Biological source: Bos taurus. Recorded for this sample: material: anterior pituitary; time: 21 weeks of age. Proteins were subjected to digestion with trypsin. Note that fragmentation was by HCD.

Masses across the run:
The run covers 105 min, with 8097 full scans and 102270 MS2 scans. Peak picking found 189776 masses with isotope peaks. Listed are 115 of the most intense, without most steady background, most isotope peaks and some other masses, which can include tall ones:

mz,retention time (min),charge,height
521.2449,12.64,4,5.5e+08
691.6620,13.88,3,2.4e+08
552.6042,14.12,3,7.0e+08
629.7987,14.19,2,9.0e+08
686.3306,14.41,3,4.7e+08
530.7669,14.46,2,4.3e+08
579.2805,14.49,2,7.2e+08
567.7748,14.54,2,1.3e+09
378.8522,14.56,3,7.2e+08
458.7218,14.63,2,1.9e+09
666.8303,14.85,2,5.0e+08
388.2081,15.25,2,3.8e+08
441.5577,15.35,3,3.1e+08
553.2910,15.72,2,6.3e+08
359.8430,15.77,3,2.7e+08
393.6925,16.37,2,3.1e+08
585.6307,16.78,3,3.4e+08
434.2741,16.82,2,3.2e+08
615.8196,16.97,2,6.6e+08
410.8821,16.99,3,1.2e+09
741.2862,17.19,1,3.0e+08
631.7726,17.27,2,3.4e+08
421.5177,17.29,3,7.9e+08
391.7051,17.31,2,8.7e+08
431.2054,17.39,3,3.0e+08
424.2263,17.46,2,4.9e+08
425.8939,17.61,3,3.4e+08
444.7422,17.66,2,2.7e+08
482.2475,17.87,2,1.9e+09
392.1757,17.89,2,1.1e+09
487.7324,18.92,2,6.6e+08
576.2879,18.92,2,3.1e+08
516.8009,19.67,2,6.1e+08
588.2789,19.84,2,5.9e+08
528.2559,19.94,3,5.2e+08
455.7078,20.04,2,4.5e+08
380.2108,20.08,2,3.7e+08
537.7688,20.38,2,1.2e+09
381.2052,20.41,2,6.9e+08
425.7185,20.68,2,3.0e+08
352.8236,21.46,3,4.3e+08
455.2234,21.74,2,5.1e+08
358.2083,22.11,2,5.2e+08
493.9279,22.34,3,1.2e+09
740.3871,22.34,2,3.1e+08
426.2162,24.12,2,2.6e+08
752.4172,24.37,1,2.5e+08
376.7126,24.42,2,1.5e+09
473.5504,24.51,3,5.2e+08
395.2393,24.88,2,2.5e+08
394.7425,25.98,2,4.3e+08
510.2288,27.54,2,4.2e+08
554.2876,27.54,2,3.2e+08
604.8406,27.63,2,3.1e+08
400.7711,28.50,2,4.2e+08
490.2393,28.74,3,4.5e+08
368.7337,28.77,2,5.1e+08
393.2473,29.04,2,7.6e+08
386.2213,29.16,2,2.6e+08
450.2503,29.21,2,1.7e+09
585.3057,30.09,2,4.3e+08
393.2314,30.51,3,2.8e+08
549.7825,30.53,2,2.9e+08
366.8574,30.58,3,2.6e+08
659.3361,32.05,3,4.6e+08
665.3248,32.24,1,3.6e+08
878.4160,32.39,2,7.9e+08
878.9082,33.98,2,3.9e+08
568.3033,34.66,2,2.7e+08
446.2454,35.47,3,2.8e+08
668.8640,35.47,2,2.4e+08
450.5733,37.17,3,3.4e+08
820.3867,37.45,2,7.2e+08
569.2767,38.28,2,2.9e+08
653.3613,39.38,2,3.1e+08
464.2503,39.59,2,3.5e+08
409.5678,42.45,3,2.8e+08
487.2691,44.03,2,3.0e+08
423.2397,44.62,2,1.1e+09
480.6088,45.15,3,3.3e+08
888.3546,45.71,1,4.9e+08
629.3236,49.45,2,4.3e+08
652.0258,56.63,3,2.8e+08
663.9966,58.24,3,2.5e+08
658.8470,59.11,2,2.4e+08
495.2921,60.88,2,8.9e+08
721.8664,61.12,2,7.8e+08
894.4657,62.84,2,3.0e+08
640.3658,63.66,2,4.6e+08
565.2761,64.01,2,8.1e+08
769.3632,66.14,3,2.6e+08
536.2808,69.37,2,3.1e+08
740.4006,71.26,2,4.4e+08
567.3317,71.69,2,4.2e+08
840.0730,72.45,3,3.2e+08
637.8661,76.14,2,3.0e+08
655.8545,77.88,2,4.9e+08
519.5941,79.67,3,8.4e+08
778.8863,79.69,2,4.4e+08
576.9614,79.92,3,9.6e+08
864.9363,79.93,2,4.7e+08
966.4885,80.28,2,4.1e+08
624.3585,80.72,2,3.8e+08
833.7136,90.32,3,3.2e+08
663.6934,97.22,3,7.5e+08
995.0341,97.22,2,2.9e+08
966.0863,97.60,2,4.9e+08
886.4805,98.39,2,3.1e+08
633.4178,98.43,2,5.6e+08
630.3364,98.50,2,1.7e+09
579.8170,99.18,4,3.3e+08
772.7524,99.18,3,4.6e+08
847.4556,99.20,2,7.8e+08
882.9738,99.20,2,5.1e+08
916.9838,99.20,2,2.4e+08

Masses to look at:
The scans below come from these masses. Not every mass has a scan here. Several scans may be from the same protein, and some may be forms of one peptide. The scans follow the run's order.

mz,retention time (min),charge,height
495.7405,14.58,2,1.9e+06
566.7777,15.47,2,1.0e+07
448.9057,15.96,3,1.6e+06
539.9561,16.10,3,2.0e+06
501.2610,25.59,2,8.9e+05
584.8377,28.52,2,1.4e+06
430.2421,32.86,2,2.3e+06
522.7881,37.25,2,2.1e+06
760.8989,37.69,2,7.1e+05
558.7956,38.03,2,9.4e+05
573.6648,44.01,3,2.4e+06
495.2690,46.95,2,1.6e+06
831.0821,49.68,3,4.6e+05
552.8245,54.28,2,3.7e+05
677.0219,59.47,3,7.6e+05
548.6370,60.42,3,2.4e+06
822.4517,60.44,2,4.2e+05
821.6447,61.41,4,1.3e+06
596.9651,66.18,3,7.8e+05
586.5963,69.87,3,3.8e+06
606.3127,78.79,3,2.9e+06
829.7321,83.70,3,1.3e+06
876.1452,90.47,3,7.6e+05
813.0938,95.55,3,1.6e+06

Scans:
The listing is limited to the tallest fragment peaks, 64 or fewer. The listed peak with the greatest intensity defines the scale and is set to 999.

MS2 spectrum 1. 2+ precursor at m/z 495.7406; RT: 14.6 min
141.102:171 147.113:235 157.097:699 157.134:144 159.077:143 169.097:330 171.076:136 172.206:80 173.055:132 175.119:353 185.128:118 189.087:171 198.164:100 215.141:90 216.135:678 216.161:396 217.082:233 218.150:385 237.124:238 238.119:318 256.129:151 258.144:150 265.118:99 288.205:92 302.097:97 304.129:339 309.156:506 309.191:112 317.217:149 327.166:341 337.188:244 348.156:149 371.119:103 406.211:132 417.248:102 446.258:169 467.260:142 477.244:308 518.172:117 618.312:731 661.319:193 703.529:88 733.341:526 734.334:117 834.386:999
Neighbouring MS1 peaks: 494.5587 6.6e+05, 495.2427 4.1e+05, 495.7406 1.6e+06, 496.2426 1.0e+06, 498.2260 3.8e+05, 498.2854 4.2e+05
Ion assignments: y1 (147.113), y2 (218.150), y3 (317.217), y4 (446.258), y6 (618.312), y7 (733.341), y8 (834.386), b2 (157.097), b3 (258.144), internal-GDE (302.097)
Ranking:
1) GVTDGDEVAK	99%

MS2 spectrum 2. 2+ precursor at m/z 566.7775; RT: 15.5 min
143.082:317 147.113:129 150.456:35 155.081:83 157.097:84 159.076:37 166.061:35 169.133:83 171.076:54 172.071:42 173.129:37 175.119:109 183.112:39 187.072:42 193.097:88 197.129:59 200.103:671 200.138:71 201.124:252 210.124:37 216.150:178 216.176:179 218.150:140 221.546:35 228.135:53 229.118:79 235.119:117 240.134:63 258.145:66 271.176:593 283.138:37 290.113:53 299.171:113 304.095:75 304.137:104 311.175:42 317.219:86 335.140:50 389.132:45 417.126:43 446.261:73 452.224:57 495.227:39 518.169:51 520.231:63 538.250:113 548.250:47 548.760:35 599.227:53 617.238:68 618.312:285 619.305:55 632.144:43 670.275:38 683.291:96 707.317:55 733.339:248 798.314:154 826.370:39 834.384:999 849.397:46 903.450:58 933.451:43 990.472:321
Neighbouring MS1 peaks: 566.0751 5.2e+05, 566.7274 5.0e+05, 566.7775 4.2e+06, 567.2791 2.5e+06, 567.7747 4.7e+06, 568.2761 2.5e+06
Relative to scan 1, this peptide measures about 142.07 Da heavier. The peaks in common include that scan's y1, y2, y3, y4, y6, y7 and y8. Shifted by that mass: that scan's b2 to 299.171 (b4 here).
Ion assignments: y1 (147.113), y2 (218.150), y3 (317.219), y4 (446.261), y6 (618.312), y7 (733.339), y8 (834.384), y9 (933.451), y10 (990.472), b2 (143.082), b3 (200.103), b4 (299.171), y2-H2O (200.138), y2-NH3 (201.124), a4 (271.176), internal-GV (157.097), internal-AGV (228.135), internal-EV (229.118), internal-GVT-H2O (240.134), internal-GVT (258.145), internal-TDGD (389.132), internal-DGDE (417.126)
Ranking:
1) AAGVTDGDEVAK	99%

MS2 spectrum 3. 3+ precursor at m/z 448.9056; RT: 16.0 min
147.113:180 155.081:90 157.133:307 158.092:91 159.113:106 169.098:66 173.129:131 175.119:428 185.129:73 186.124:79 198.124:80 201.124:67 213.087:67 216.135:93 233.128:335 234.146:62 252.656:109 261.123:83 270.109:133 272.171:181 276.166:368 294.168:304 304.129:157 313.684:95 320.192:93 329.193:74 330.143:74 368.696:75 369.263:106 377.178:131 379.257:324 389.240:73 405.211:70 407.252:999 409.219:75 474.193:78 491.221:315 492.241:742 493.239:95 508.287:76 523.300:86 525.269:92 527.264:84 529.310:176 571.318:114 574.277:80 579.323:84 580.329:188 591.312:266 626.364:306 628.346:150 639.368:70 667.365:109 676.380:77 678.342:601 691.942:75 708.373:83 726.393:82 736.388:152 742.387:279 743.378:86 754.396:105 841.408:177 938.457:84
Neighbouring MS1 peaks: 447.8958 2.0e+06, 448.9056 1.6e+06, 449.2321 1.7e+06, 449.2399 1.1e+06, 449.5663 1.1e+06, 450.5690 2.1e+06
Ion assignments: y1 (175.119), y2 (276.166), y3 (405.211), y4 (492.241), y5 (591.312), y6 (678.342), y7 (841.408), y8 (938.457), b2 (294.168), b3 (407.252), b4++ (252.656), b5 (667.365), b6 (754.396), y1-NH3 (158.092), b3-H2O (389.240), b6-H2O (736.388), b6-H2O++ (368.696), a3 (379.257), a5 (639.368), internal-PY-CO (233.128), internal-PY (261.123)
Ranking:
1) RHIPYSVSETR	99%

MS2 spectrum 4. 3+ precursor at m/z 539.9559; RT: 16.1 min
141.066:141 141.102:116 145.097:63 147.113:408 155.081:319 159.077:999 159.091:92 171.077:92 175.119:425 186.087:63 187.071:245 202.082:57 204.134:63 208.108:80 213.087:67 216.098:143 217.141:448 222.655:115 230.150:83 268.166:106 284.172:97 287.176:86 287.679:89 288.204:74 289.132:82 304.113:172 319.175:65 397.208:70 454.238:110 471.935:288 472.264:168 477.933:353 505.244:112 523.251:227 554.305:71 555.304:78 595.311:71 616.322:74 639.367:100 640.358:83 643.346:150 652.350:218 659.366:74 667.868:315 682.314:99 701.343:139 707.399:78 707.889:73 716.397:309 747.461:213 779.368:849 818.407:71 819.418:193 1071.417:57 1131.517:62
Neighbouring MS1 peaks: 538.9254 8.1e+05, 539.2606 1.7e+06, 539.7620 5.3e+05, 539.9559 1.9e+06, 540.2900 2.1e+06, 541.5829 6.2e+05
Ion assignments: y1 (147.113), y2 (284.172), y6 (747.461), y10++ (639.367), y11++ (667.868), y12++ (716.397), y12+++ (477.933), b2 (187.071), y12-H2O++ (707.399), y12-NH3++ (707.889), a2 (159.077), internal-PGL (268.166), internal-PGLE (397.208)
Ranking:
1) DAPGLEC[Carbamidomethyl]KPRPLHK	99%

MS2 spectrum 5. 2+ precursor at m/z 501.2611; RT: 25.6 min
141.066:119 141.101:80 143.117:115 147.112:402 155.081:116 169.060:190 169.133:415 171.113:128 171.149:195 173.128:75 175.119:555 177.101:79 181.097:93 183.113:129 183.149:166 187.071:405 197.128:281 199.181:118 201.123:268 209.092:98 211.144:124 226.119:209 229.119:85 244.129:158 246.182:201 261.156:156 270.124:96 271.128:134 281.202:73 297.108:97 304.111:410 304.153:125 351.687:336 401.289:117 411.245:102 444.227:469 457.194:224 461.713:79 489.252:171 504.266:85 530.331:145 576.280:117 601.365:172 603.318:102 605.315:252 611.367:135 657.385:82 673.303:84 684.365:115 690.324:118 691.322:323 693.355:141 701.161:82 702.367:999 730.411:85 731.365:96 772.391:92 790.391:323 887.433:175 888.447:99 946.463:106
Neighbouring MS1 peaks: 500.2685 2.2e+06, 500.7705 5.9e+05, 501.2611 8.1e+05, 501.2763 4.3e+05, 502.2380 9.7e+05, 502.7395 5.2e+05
Ion assignments: y1 (147.112), y2 (246.182), y4 (504.266), y5 (605.315), y6 (702.367), y6++ (351.687), b2 (187.071), y6-H2O (684.365), b2-H2O (169.060), internal-PTEE (457.194)
Ranking:
1) EGLPTEEVK	99%

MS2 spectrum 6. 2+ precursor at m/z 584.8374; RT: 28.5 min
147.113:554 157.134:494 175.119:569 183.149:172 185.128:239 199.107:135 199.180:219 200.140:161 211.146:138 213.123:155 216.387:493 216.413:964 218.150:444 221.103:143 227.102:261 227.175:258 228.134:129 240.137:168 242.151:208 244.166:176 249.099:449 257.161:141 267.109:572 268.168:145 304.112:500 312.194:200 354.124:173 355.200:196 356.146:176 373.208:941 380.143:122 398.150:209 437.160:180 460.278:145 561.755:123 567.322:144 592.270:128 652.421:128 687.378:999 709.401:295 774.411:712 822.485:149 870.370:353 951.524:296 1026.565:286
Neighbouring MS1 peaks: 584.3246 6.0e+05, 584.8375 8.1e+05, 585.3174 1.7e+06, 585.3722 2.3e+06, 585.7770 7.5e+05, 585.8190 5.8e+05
Ion assignments: y1 (147.113), y2 (218.150), y4 (460.278), b6 (709.401), b6++ (355.200), b7 (822.485), b8 (951.524), y2-H2O (200.140)
Ranking:
1) RQIPVDLEAK	90%

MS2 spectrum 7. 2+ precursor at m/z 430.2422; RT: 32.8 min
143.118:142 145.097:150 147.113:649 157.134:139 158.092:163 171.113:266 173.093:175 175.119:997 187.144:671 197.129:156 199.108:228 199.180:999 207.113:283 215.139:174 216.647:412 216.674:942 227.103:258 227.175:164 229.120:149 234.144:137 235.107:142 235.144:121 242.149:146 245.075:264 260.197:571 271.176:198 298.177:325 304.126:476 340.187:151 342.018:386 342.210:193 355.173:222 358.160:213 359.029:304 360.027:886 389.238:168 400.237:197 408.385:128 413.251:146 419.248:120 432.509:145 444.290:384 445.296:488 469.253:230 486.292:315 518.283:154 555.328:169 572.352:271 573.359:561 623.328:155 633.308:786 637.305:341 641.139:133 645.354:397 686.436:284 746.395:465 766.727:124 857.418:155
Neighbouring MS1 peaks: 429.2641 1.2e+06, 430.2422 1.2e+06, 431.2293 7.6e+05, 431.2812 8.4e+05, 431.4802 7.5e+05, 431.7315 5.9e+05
Ion assignments: y1 (147.113), y3 (389.238), y4 (518.283), y5 (633.308), y6 (746.395), b2 (227.175), a2 (199.180)
Ranking:
1) ILDELEK	40%
2) LLDEIEK	40%
The I/L forms fit the peaks equally well.

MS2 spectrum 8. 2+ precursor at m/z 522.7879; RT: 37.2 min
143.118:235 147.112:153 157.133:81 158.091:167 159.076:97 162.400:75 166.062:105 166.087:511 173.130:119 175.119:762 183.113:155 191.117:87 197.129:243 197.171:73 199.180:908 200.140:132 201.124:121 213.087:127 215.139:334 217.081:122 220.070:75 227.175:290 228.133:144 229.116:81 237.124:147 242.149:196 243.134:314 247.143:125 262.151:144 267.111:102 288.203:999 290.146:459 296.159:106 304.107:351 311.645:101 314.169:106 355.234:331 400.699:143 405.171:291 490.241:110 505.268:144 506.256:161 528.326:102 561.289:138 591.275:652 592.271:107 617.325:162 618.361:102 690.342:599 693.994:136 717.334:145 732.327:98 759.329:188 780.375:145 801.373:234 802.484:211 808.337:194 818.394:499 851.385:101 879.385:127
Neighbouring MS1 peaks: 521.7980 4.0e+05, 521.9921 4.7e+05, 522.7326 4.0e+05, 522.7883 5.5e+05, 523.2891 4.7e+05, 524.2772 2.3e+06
Ion assignments: y1 (175.119), y2 (290.146), y3 (405.171), y5 (591.275), y6 (690.342), y7 (818.394), b2 (227.175), b3 (355.234), y1-NH3 (158.091), y7-NH3 (801.373), y7-H2O++ (400.699), a2 (199.180)
Ranking:
1) LLQVSVDDR	99%

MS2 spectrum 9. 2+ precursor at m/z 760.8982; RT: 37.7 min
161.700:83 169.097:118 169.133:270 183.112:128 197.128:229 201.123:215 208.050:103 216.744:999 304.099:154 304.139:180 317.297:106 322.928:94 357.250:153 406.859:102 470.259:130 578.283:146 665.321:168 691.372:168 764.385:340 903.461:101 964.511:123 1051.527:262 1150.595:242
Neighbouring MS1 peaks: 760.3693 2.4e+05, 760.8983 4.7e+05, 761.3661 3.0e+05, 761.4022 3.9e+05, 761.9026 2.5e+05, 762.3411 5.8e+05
Ion assignments: y6 (578.283), y7 (665.321), y8 (764.385), y10 (964.511), y11 (1051.527), y12 (1150.595), b5 (470.259)
Ranking:
1) SSPVVSTVVSGASSTR	90%

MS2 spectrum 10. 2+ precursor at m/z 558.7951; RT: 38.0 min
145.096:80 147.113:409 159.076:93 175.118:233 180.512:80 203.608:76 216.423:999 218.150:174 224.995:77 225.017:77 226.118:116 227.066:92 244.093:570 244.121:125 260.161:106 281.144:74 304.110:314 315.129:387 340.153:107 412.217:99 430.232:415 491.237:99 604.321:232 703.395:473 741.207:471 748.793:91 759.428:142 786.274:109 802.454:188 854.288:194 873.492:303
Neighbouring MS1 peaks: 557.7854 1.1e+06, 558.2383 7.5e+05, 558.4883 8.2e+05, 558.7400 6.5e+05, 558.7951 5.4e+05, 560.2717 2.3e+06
Ion assignments: y1 (175.118), y4 (491.237), y5 (604.321), y6 (703.395), y7 (802.454), y8 (873.492), b2 (244.093), b3 (315.129), b2-NH3 (227.066)
Ranking:
1) DQAVVLMNAR	99%

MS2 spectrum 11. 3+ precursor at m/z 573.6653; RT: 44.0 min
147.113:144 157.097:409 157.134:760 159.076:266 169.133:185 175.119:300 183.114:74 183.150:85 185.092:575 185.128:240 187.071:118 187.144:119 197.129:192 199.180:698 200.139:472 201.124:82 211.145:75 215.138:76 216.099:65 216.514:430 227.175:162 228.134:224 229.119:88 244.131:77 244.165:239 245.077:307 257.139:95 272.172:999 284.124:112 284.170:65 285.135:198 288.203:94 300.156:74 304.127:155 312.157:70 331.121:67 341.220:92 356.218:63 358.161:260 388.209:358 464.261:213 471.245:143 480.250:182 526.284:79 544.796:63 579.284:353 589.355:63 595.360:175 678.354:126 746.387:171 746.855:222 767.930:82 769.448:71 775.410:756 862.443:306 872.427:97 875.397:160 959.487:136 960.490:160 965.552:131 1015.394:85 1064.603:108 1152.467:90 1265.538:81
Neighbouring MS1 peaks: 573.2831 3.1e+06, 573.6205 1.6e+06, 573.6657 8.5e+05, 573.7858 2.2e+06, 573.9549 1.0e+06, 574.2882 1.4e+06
Ion assignments: y1 (147.113), y2 (284.170), y5 (595.360), y8 (965.552), y10++ (589.355), y13++ (767.930), b2 (185.128), b3 (300.156), a2 (157.134)
Ranking:
1) ALDEILVNQKPTLHK	90%
Further peaks fit a co-eluting peptide: DAPSPVDAAFR (2+), giving y1 (175.119), b2 (187.071), b3 (284.124), y4 (464.261), y5 (579.284), y6 (678.354), y7 (775.410), y8 (862.443), y9 (959.487)

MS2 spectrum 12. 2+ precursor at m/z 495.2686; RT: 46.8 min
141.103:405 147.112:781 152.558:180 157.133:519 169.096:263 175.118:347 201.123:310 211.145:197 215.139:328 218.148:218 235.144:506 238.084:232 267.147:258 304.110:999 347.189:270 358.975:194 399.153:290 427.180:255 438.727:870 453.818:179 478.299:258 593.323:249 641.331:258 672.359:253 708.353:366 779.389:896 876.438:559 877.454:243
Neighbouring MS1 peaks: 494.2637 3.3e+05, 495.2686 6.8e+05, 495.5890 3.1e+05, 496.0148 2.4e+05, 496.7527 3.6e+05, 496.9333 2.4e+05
Ion assignments: y1 (147.112), y2 (218.148), y4 (478.299), y5 (593.323), y6 (708.353), y7 (779.389), y8 (876.438), y8++ (438.727), b2 (211.145), y2-NH3 (201.123), internal-PA-CO (141.103), internal-PA (169.096)
Ranking:
1) IPADDIFAK	99%

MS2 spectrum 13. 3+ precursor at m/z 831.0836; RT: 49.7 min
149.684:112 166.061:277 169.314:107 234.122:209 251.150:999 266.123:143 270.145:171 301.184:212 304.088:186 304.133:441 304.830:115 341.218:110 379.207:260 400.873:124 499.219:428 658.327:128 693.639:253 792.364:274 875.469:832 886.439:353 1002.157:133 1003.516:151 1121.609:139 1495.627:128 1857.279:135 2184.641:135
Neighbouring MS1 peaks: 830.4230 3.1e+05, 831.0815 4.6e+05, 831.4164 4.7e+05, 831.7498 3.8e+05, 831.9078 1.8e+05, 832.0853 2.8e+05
Ion assignments: y8 (875.469), y9 (1003.516), b2 (251.150), b3 (379.207)
Ranking:
1) IHQQELEEGISSHQPSFAALNR	60%

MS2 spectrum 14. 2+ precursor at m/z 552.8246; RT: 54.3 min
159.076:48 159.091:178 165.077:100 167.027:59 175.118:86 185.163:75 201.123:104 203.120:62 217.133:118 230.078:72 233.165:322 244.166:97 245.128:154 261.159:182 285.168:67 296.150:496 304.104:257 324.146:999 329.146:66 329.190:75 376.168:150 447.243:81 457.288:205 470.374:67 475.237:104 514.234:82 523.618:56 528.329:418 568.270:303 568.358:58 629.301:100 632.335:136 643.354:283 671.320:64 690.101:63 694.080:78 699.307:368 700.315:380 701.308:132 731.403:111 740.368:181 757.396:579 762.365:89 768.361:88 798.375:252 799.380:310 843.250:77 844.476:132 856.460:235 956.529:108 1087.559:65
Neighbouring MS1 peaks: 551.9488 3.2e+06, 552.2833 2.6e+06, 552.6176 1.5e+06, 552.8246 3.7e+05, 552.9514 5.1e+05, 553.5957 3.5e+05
Ion assignments: y1 (175.118), y6 (632.335), y7 (731.403), b2 (261.159), y3-H2O (329.190), a2 (233.165)
Ranking:
1) LFIVSTPTAR	90%
Further peaks fit a co-eluting peptide: HWPFMVVNDAGRPK (3+), giving y2 (244.166), b2 (324.146), y4 (457.288), b4 (568.270), y6 (643.354), b5 (699.307), y7 (757.396), b6 (798.375), y8 (856.460)

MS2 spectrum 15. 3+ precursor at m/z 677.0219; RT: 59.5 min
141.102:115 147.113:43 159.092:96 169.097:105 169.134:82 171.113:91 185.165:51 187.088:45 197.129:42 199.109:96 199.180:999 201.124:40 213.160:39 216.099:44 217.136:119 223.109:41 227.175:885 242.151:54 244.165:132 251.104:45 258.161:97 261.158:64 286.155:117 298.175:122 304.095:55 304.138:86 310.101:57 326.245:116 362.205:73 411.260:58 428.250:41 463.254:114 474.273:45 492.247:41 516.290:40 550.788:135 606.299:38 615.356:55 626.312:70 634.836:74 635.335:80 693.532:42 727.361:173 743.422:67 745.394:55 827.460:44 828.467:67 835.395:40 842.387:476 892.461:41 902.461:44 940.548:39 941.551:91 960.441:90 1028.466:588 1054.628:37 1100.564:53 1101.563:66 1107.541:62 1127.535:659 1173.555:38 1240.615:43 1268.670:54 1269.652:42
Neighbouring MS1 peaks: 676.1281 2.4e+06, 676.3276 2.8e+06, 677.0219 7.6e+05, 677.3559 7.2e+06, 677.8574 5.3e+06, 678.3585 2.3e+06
Ion assignments: nothing assigned
Ranking: not identified
Some peaks fit a peptide that may have been co-isolated: LIVWDTYTTNK (2+), giving y1 (147.113), b2 (227.175), y2 (261.158), b3 (326.245), y3 (362.205), y4 (463.254), y5 (626.312), y6 (727.361), y7 (842.387), y8 (1028.466), y9 (1127.535), y10 (1240.615)

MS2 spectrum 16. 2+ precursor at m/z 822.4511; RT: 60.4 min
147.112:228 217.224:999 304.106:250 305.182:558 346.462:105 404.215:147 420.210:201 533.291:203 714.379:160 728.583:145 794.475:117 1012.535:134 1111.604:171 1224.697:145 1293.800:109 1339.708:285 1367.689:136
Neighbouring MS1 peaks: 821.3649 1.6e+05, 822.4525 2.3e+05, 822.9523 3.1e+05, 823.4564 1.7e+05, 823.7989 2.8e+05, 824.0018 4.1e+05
Ion assignments: y1 (147.112), y3 (305.182), y4 (420.210), y5 (533.291), b6 (714.379), b9 (1012.535), b10 (1111.604), b11 (1224.697), b12 (1339.708)
Ranking:
1) SREVLELGQVLDTGK	90%

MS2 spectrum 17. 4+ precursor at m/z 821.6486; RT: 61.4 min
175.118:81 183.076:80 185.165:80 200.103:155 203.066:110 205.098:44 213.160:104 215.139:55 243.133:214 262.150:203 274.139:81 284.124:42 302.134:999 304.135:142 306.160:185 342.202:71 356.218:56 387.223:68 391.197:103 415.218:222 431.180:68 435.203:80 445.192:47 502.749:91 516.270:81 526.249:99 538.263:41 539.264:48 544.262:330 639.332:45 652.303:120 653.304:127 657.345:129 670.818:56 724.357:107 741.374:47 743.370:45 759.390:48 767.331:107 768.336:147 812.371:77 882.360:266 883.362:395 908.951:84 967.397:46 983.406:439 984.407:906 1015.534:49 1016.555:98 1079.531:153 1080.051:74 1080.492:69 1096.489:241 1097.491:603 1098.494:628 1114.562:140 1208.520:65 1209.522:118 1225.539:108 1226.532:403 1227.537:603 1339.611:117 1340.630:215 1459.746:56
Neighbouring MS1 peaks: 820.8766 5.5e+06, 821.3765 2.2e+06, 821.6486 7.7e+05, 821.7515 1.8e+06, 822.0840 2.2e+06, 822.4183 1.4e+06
Ion assignments: y1 (175.118), y2 (262.150), y11+++ (391.197), y17++ (908.951), y21++ (1114.562), y21+++ (743.370), b2 (200.103), y7-H2O (759.390), b2-NH3 (183.076)
Ranking:
1) AQYSMAGFAQPSNLPSHPVQAADHLDSISSR at M+1	40%

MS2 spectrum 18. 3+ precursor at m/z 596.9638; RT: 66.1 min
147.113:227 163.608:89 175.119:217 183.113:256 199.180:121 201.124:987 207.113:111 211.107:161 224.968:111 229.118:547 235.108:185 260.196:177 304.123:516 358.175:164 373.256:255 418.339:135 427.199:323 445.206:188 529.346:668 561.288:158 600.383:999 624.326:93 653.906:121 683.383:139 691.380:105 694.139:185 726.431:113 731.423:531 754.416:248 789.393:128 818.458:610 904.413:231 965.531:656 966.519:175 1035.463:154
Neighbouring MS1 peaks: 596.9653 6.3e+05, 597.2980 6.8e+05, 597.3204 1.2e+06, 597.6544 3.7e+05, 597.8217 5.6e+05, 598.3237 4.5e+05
Ion assignments: y1 (147.113), y2 (260.196), y5 (561.288), y7 (789.393), y8 (904.413), y9 (1035.463), b6 (683.383), b7 (754.416)
Ranking:
1) LRDLQGAMDDLDADLK	90%

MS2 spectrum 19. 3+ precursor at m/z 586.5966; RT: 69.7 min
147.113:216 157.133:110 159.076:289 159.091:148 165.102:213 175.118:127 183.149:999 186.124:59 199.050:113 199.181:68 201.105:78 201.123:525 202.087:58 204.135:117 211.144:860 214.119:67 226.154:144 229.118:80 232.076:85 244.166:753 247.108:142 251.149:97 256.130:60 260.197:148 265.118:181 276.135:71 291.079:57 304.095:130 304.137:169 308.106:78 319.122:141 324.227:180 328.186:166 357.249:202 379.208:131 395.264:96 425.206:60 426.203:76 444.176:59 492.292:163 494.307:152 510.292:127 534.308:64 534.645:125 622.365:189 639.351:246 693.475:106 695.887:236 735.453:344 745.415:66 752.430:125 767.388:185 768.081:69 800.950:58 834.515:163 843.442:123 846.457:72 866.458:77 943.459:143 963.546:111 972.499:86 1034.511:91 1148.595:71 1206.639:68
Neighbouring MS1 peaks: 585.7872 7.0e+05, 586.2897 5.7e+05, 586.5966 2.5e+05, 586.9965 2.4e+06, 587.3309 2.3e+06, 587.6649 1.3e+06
Ion assignments: nothing assigned
Ranking: unassigned

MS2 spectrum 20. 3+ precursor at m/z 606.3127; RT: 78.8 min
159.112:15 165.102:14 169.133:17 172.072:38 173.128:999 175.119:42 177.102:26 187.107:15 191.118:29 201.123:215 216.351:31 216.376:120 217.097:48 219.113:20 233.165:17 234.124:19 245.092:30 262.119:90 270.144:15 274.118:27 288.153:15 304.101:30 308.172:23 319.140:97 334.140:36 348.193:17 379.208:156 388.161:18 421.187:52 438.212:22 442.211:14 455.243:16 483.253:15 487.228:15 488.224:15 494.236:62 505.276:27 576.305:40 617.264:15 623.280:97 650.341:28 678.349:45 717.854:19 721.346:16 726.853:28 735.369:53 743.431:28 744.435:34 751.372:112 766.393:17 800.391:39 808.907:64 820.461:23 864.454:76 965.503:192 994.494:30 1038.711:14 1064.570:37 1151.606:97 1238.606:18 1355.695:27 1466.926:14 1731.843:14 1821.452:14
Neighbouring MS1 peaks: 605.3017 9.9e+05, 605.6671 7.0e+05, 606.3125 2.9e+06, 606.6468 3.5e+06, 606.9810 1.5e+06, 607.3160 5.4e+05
Ion assignments: y1 (175.119), y3 (379.208), y4 (494.236), y5 (623.280), y6 (751.372), y7 (864.454), y8 (965.503), y8++ (483.253), y9 (1064.570), y10 (1151.606), y10++ (576.305), y12 (1355.695), y12++ (678.349), y13++ (735.369), y14++ (808.907), b2 (201.123), b3 (348.193), y13-NH3++ (726.853), y14-NH3++ (800.391), a2 (173.128), internal-SV-CO (159.112), internal-NG (172.072), internal-SV (187.107), internal-FN-CO (234.124), internal-FN (262.119), internal-SVT-H2O (270.144), internal-SVT (288.153), internal-FNG (319.140)
Ranking:
1) SIFNGFSVTLKEDGFR	99%

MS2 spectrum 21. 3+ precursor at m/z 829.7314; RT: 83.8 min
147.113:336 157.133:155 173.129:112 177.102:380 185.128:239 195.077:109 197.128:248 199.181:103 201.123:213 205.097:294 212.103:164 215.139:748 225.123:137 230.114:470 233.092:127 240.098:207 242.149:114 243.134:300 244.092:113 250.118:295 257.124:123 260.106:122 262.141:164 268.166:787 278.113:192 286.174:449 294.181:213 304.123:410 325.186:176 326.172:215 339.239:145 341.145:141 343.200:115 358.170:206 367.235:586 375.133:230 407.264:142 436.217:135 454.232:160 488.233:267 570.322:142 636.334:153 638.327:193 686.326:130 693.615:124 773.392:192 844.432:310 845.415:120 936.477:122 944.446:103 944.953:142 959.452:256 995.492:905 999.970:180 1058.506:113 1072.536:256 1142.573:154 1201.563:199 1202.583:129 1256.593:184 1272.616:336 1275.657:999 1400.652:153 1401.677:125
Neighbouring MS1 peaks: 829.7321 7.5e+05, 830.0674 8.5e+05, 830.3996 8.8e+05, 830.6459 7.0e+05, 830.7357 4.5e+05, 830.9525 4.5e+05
Ion assignments: y1 (147.113), y2 (294.181), y3 (407.264), y5 (636.334), y6 (773.392), y7 (844.432), y8 (959.452), y9 (1072.536), y11 (1272.616), y16++ (944.446), b2 (243.134), y17-NH3++ (999.970), b2-H2O (225.123), b3-H2O (326.172), b4-H2O (454.232), a2 (215.139), internal-TQQ (358.170), internal-MQD (375.133), y16++ M+1 (944.953)
Ranking:
1) ELTQQMQDIQAEIDAHNDIFK	99%

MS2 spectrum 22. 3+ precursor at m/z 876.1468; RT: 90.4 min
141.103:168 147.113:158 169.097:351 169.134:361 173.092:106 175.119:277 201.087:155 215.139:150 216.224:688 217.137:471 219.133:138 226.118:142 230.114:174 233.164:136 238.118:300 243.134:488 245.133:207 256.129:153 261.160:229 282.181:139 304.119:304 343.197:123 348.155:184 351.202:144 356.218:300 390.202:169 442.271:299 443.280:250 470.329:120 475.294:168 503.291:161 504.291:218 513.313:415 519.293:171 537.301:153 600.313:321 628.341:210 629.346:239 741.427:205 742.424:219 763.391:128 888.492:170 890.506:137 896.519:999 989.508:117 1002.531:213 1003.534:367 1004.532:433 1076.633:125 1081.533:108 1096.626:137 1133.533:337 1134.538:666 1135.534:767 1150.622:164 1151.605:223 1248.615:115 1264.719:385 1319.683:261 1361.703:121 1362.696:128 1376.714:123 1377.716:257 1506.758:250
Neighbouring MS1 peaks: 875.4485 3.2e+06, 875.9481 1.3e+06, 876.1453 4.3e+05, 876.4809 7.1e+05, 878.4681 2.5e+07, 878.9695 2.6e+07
Ion assignments: y1 (147.113), y4 (470.329), y8 (896.519), y10 (1096.626), y12 (1264.719), b2 (230.114), b3 (343.197), b5 (600.313), b10 (1081.533), b13 (1362.696)
Ranking:
1) TQLWAPEPGTPALPASLPSQNPILK	90%

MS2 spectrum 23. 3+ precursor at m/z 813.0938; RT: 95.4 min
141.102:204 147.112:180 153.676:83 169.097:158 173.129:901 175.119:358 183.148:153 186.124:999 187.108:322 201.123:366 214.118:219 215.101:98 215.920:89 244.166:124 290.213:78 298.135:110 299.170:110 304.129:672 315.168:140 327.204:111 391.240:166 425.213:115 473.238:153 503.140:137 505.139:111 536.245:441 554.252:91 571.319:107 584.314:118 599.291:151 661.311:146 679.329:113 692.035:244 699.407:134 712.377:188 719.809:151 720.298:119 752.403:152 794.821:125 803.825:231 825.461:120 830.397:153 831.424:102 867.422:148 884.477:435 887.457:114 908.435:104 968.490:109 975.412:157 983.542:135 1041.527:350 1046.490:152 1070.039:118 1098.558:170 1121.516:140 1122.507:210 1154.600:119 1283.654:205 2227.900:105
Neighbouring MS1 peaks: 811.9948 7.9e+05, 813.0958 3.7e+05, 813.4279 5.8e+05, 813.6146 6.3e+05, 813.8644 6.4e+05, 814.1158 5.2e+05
Ion assignments: y1 (147.112), y2 (244.166), y4 (473.238), y6 (699.407), y8 (884.477), y9 (983.542), y10 (1098.558), y12 (1283.654), b5 (584.314), b6 (712.377), b7 (825.461), b9 (1041.527), b10 (1154.600), internal-IGQ (299.170)
Ranking:
1) RQALDQLSEIGQDVGQLLDNPK	99%

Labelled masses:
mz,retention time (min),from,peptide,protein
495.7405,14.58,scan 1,GVTDGDEVAK,HINT2
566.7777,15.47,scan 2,AAGVTDGDEVAK,HINT2
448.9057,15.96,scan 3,RHIPYSVSETR,CNPY4
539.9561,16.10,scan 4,DAPGLEC[Carbamidomethyl]KPRPLHK,SRRT
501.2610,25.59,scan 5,EGLPTEEVK,UTRN
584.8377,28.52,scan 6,RQIPVDLEAK,UTRN
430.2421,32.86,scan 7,ILDELEK (only a guess),"UTRN, if the peptide is right"
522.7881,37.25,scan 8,LLQVSVDDR,UTRN
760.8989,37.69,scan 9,SSPVVSTVVSGASSTR,SEC24B
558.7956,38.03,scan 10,DQAVVLMNAR,UTRN
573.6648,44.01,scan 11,ALDEILVNQKPTLHK,UTRN
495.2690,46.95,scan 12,IPADDIFAK,AAK1
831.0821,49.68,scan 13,IHQQELEEGISSHQPSFAALNR (uncertain),"UTRN, if the peptide is right"
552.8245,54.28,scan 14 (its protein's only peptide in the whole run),LFIVSTPTAR,SRPX (rests on one peptide)
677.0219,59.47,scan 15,unknown,-
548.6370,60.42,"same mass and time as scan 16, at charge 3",SREVLELGQVLDTGK,CNPY4
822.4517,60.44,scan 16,SREVLELGQVLDTGK,CNPY4
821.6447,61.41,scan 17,AQYSMAGFAQPSNLPSHPVQAADHLDSISSR at M+1 (only a guess),"AAK1, if the peptide is right"
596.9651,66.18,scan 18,LRDLQGAMDDLDADLK,UTRN
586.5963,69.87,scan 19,unknown,-
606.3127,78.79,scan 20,SIFNGFSVTLKEDGFR,SLC25A3
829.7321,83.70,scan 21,ELTQQMQDIQAEIDAHNDIFK,UTRN
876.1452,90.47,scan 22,TQLWAPEPGTPALPASLPSQNPILK,SRRT
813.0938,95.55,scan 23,RQALDQLSEIGQDVGQLLDNPK,UTRN

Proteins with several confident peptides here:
- Scans 1 and 2: 2 peptides of Adenosine 5'-monophosphoramidase HINT2 (HINT2, Q8SQ21). These scans cover residues 31-42 of its 163 residues.
- Scans 3 and 16: 2 peptides of Protein canopy homolog 4 (CNPY4, Q3SWX1). These scans cover residues 57-71 and 74-84 of its 239 residues.
- Scans 4 and 22: 2 peptides of Serrate RNA effector molecule homolog (SRRT, A4IFB1). These scans cover residues 406-419 and 535-559 of its 876 residues.
- Scans 5, 6, 8, 10, 11, 18, 21 and 23: 8 peptides of Utrophin (UTRN, A0AAA9TJR2). These scans cover residues 589-610, 685-694, 767-775, 957-971, 1714-1723, 2492-2512, 2698-2713 and 2788-2796 of its 3439 residues. Scans 7 and 13 may belong here too.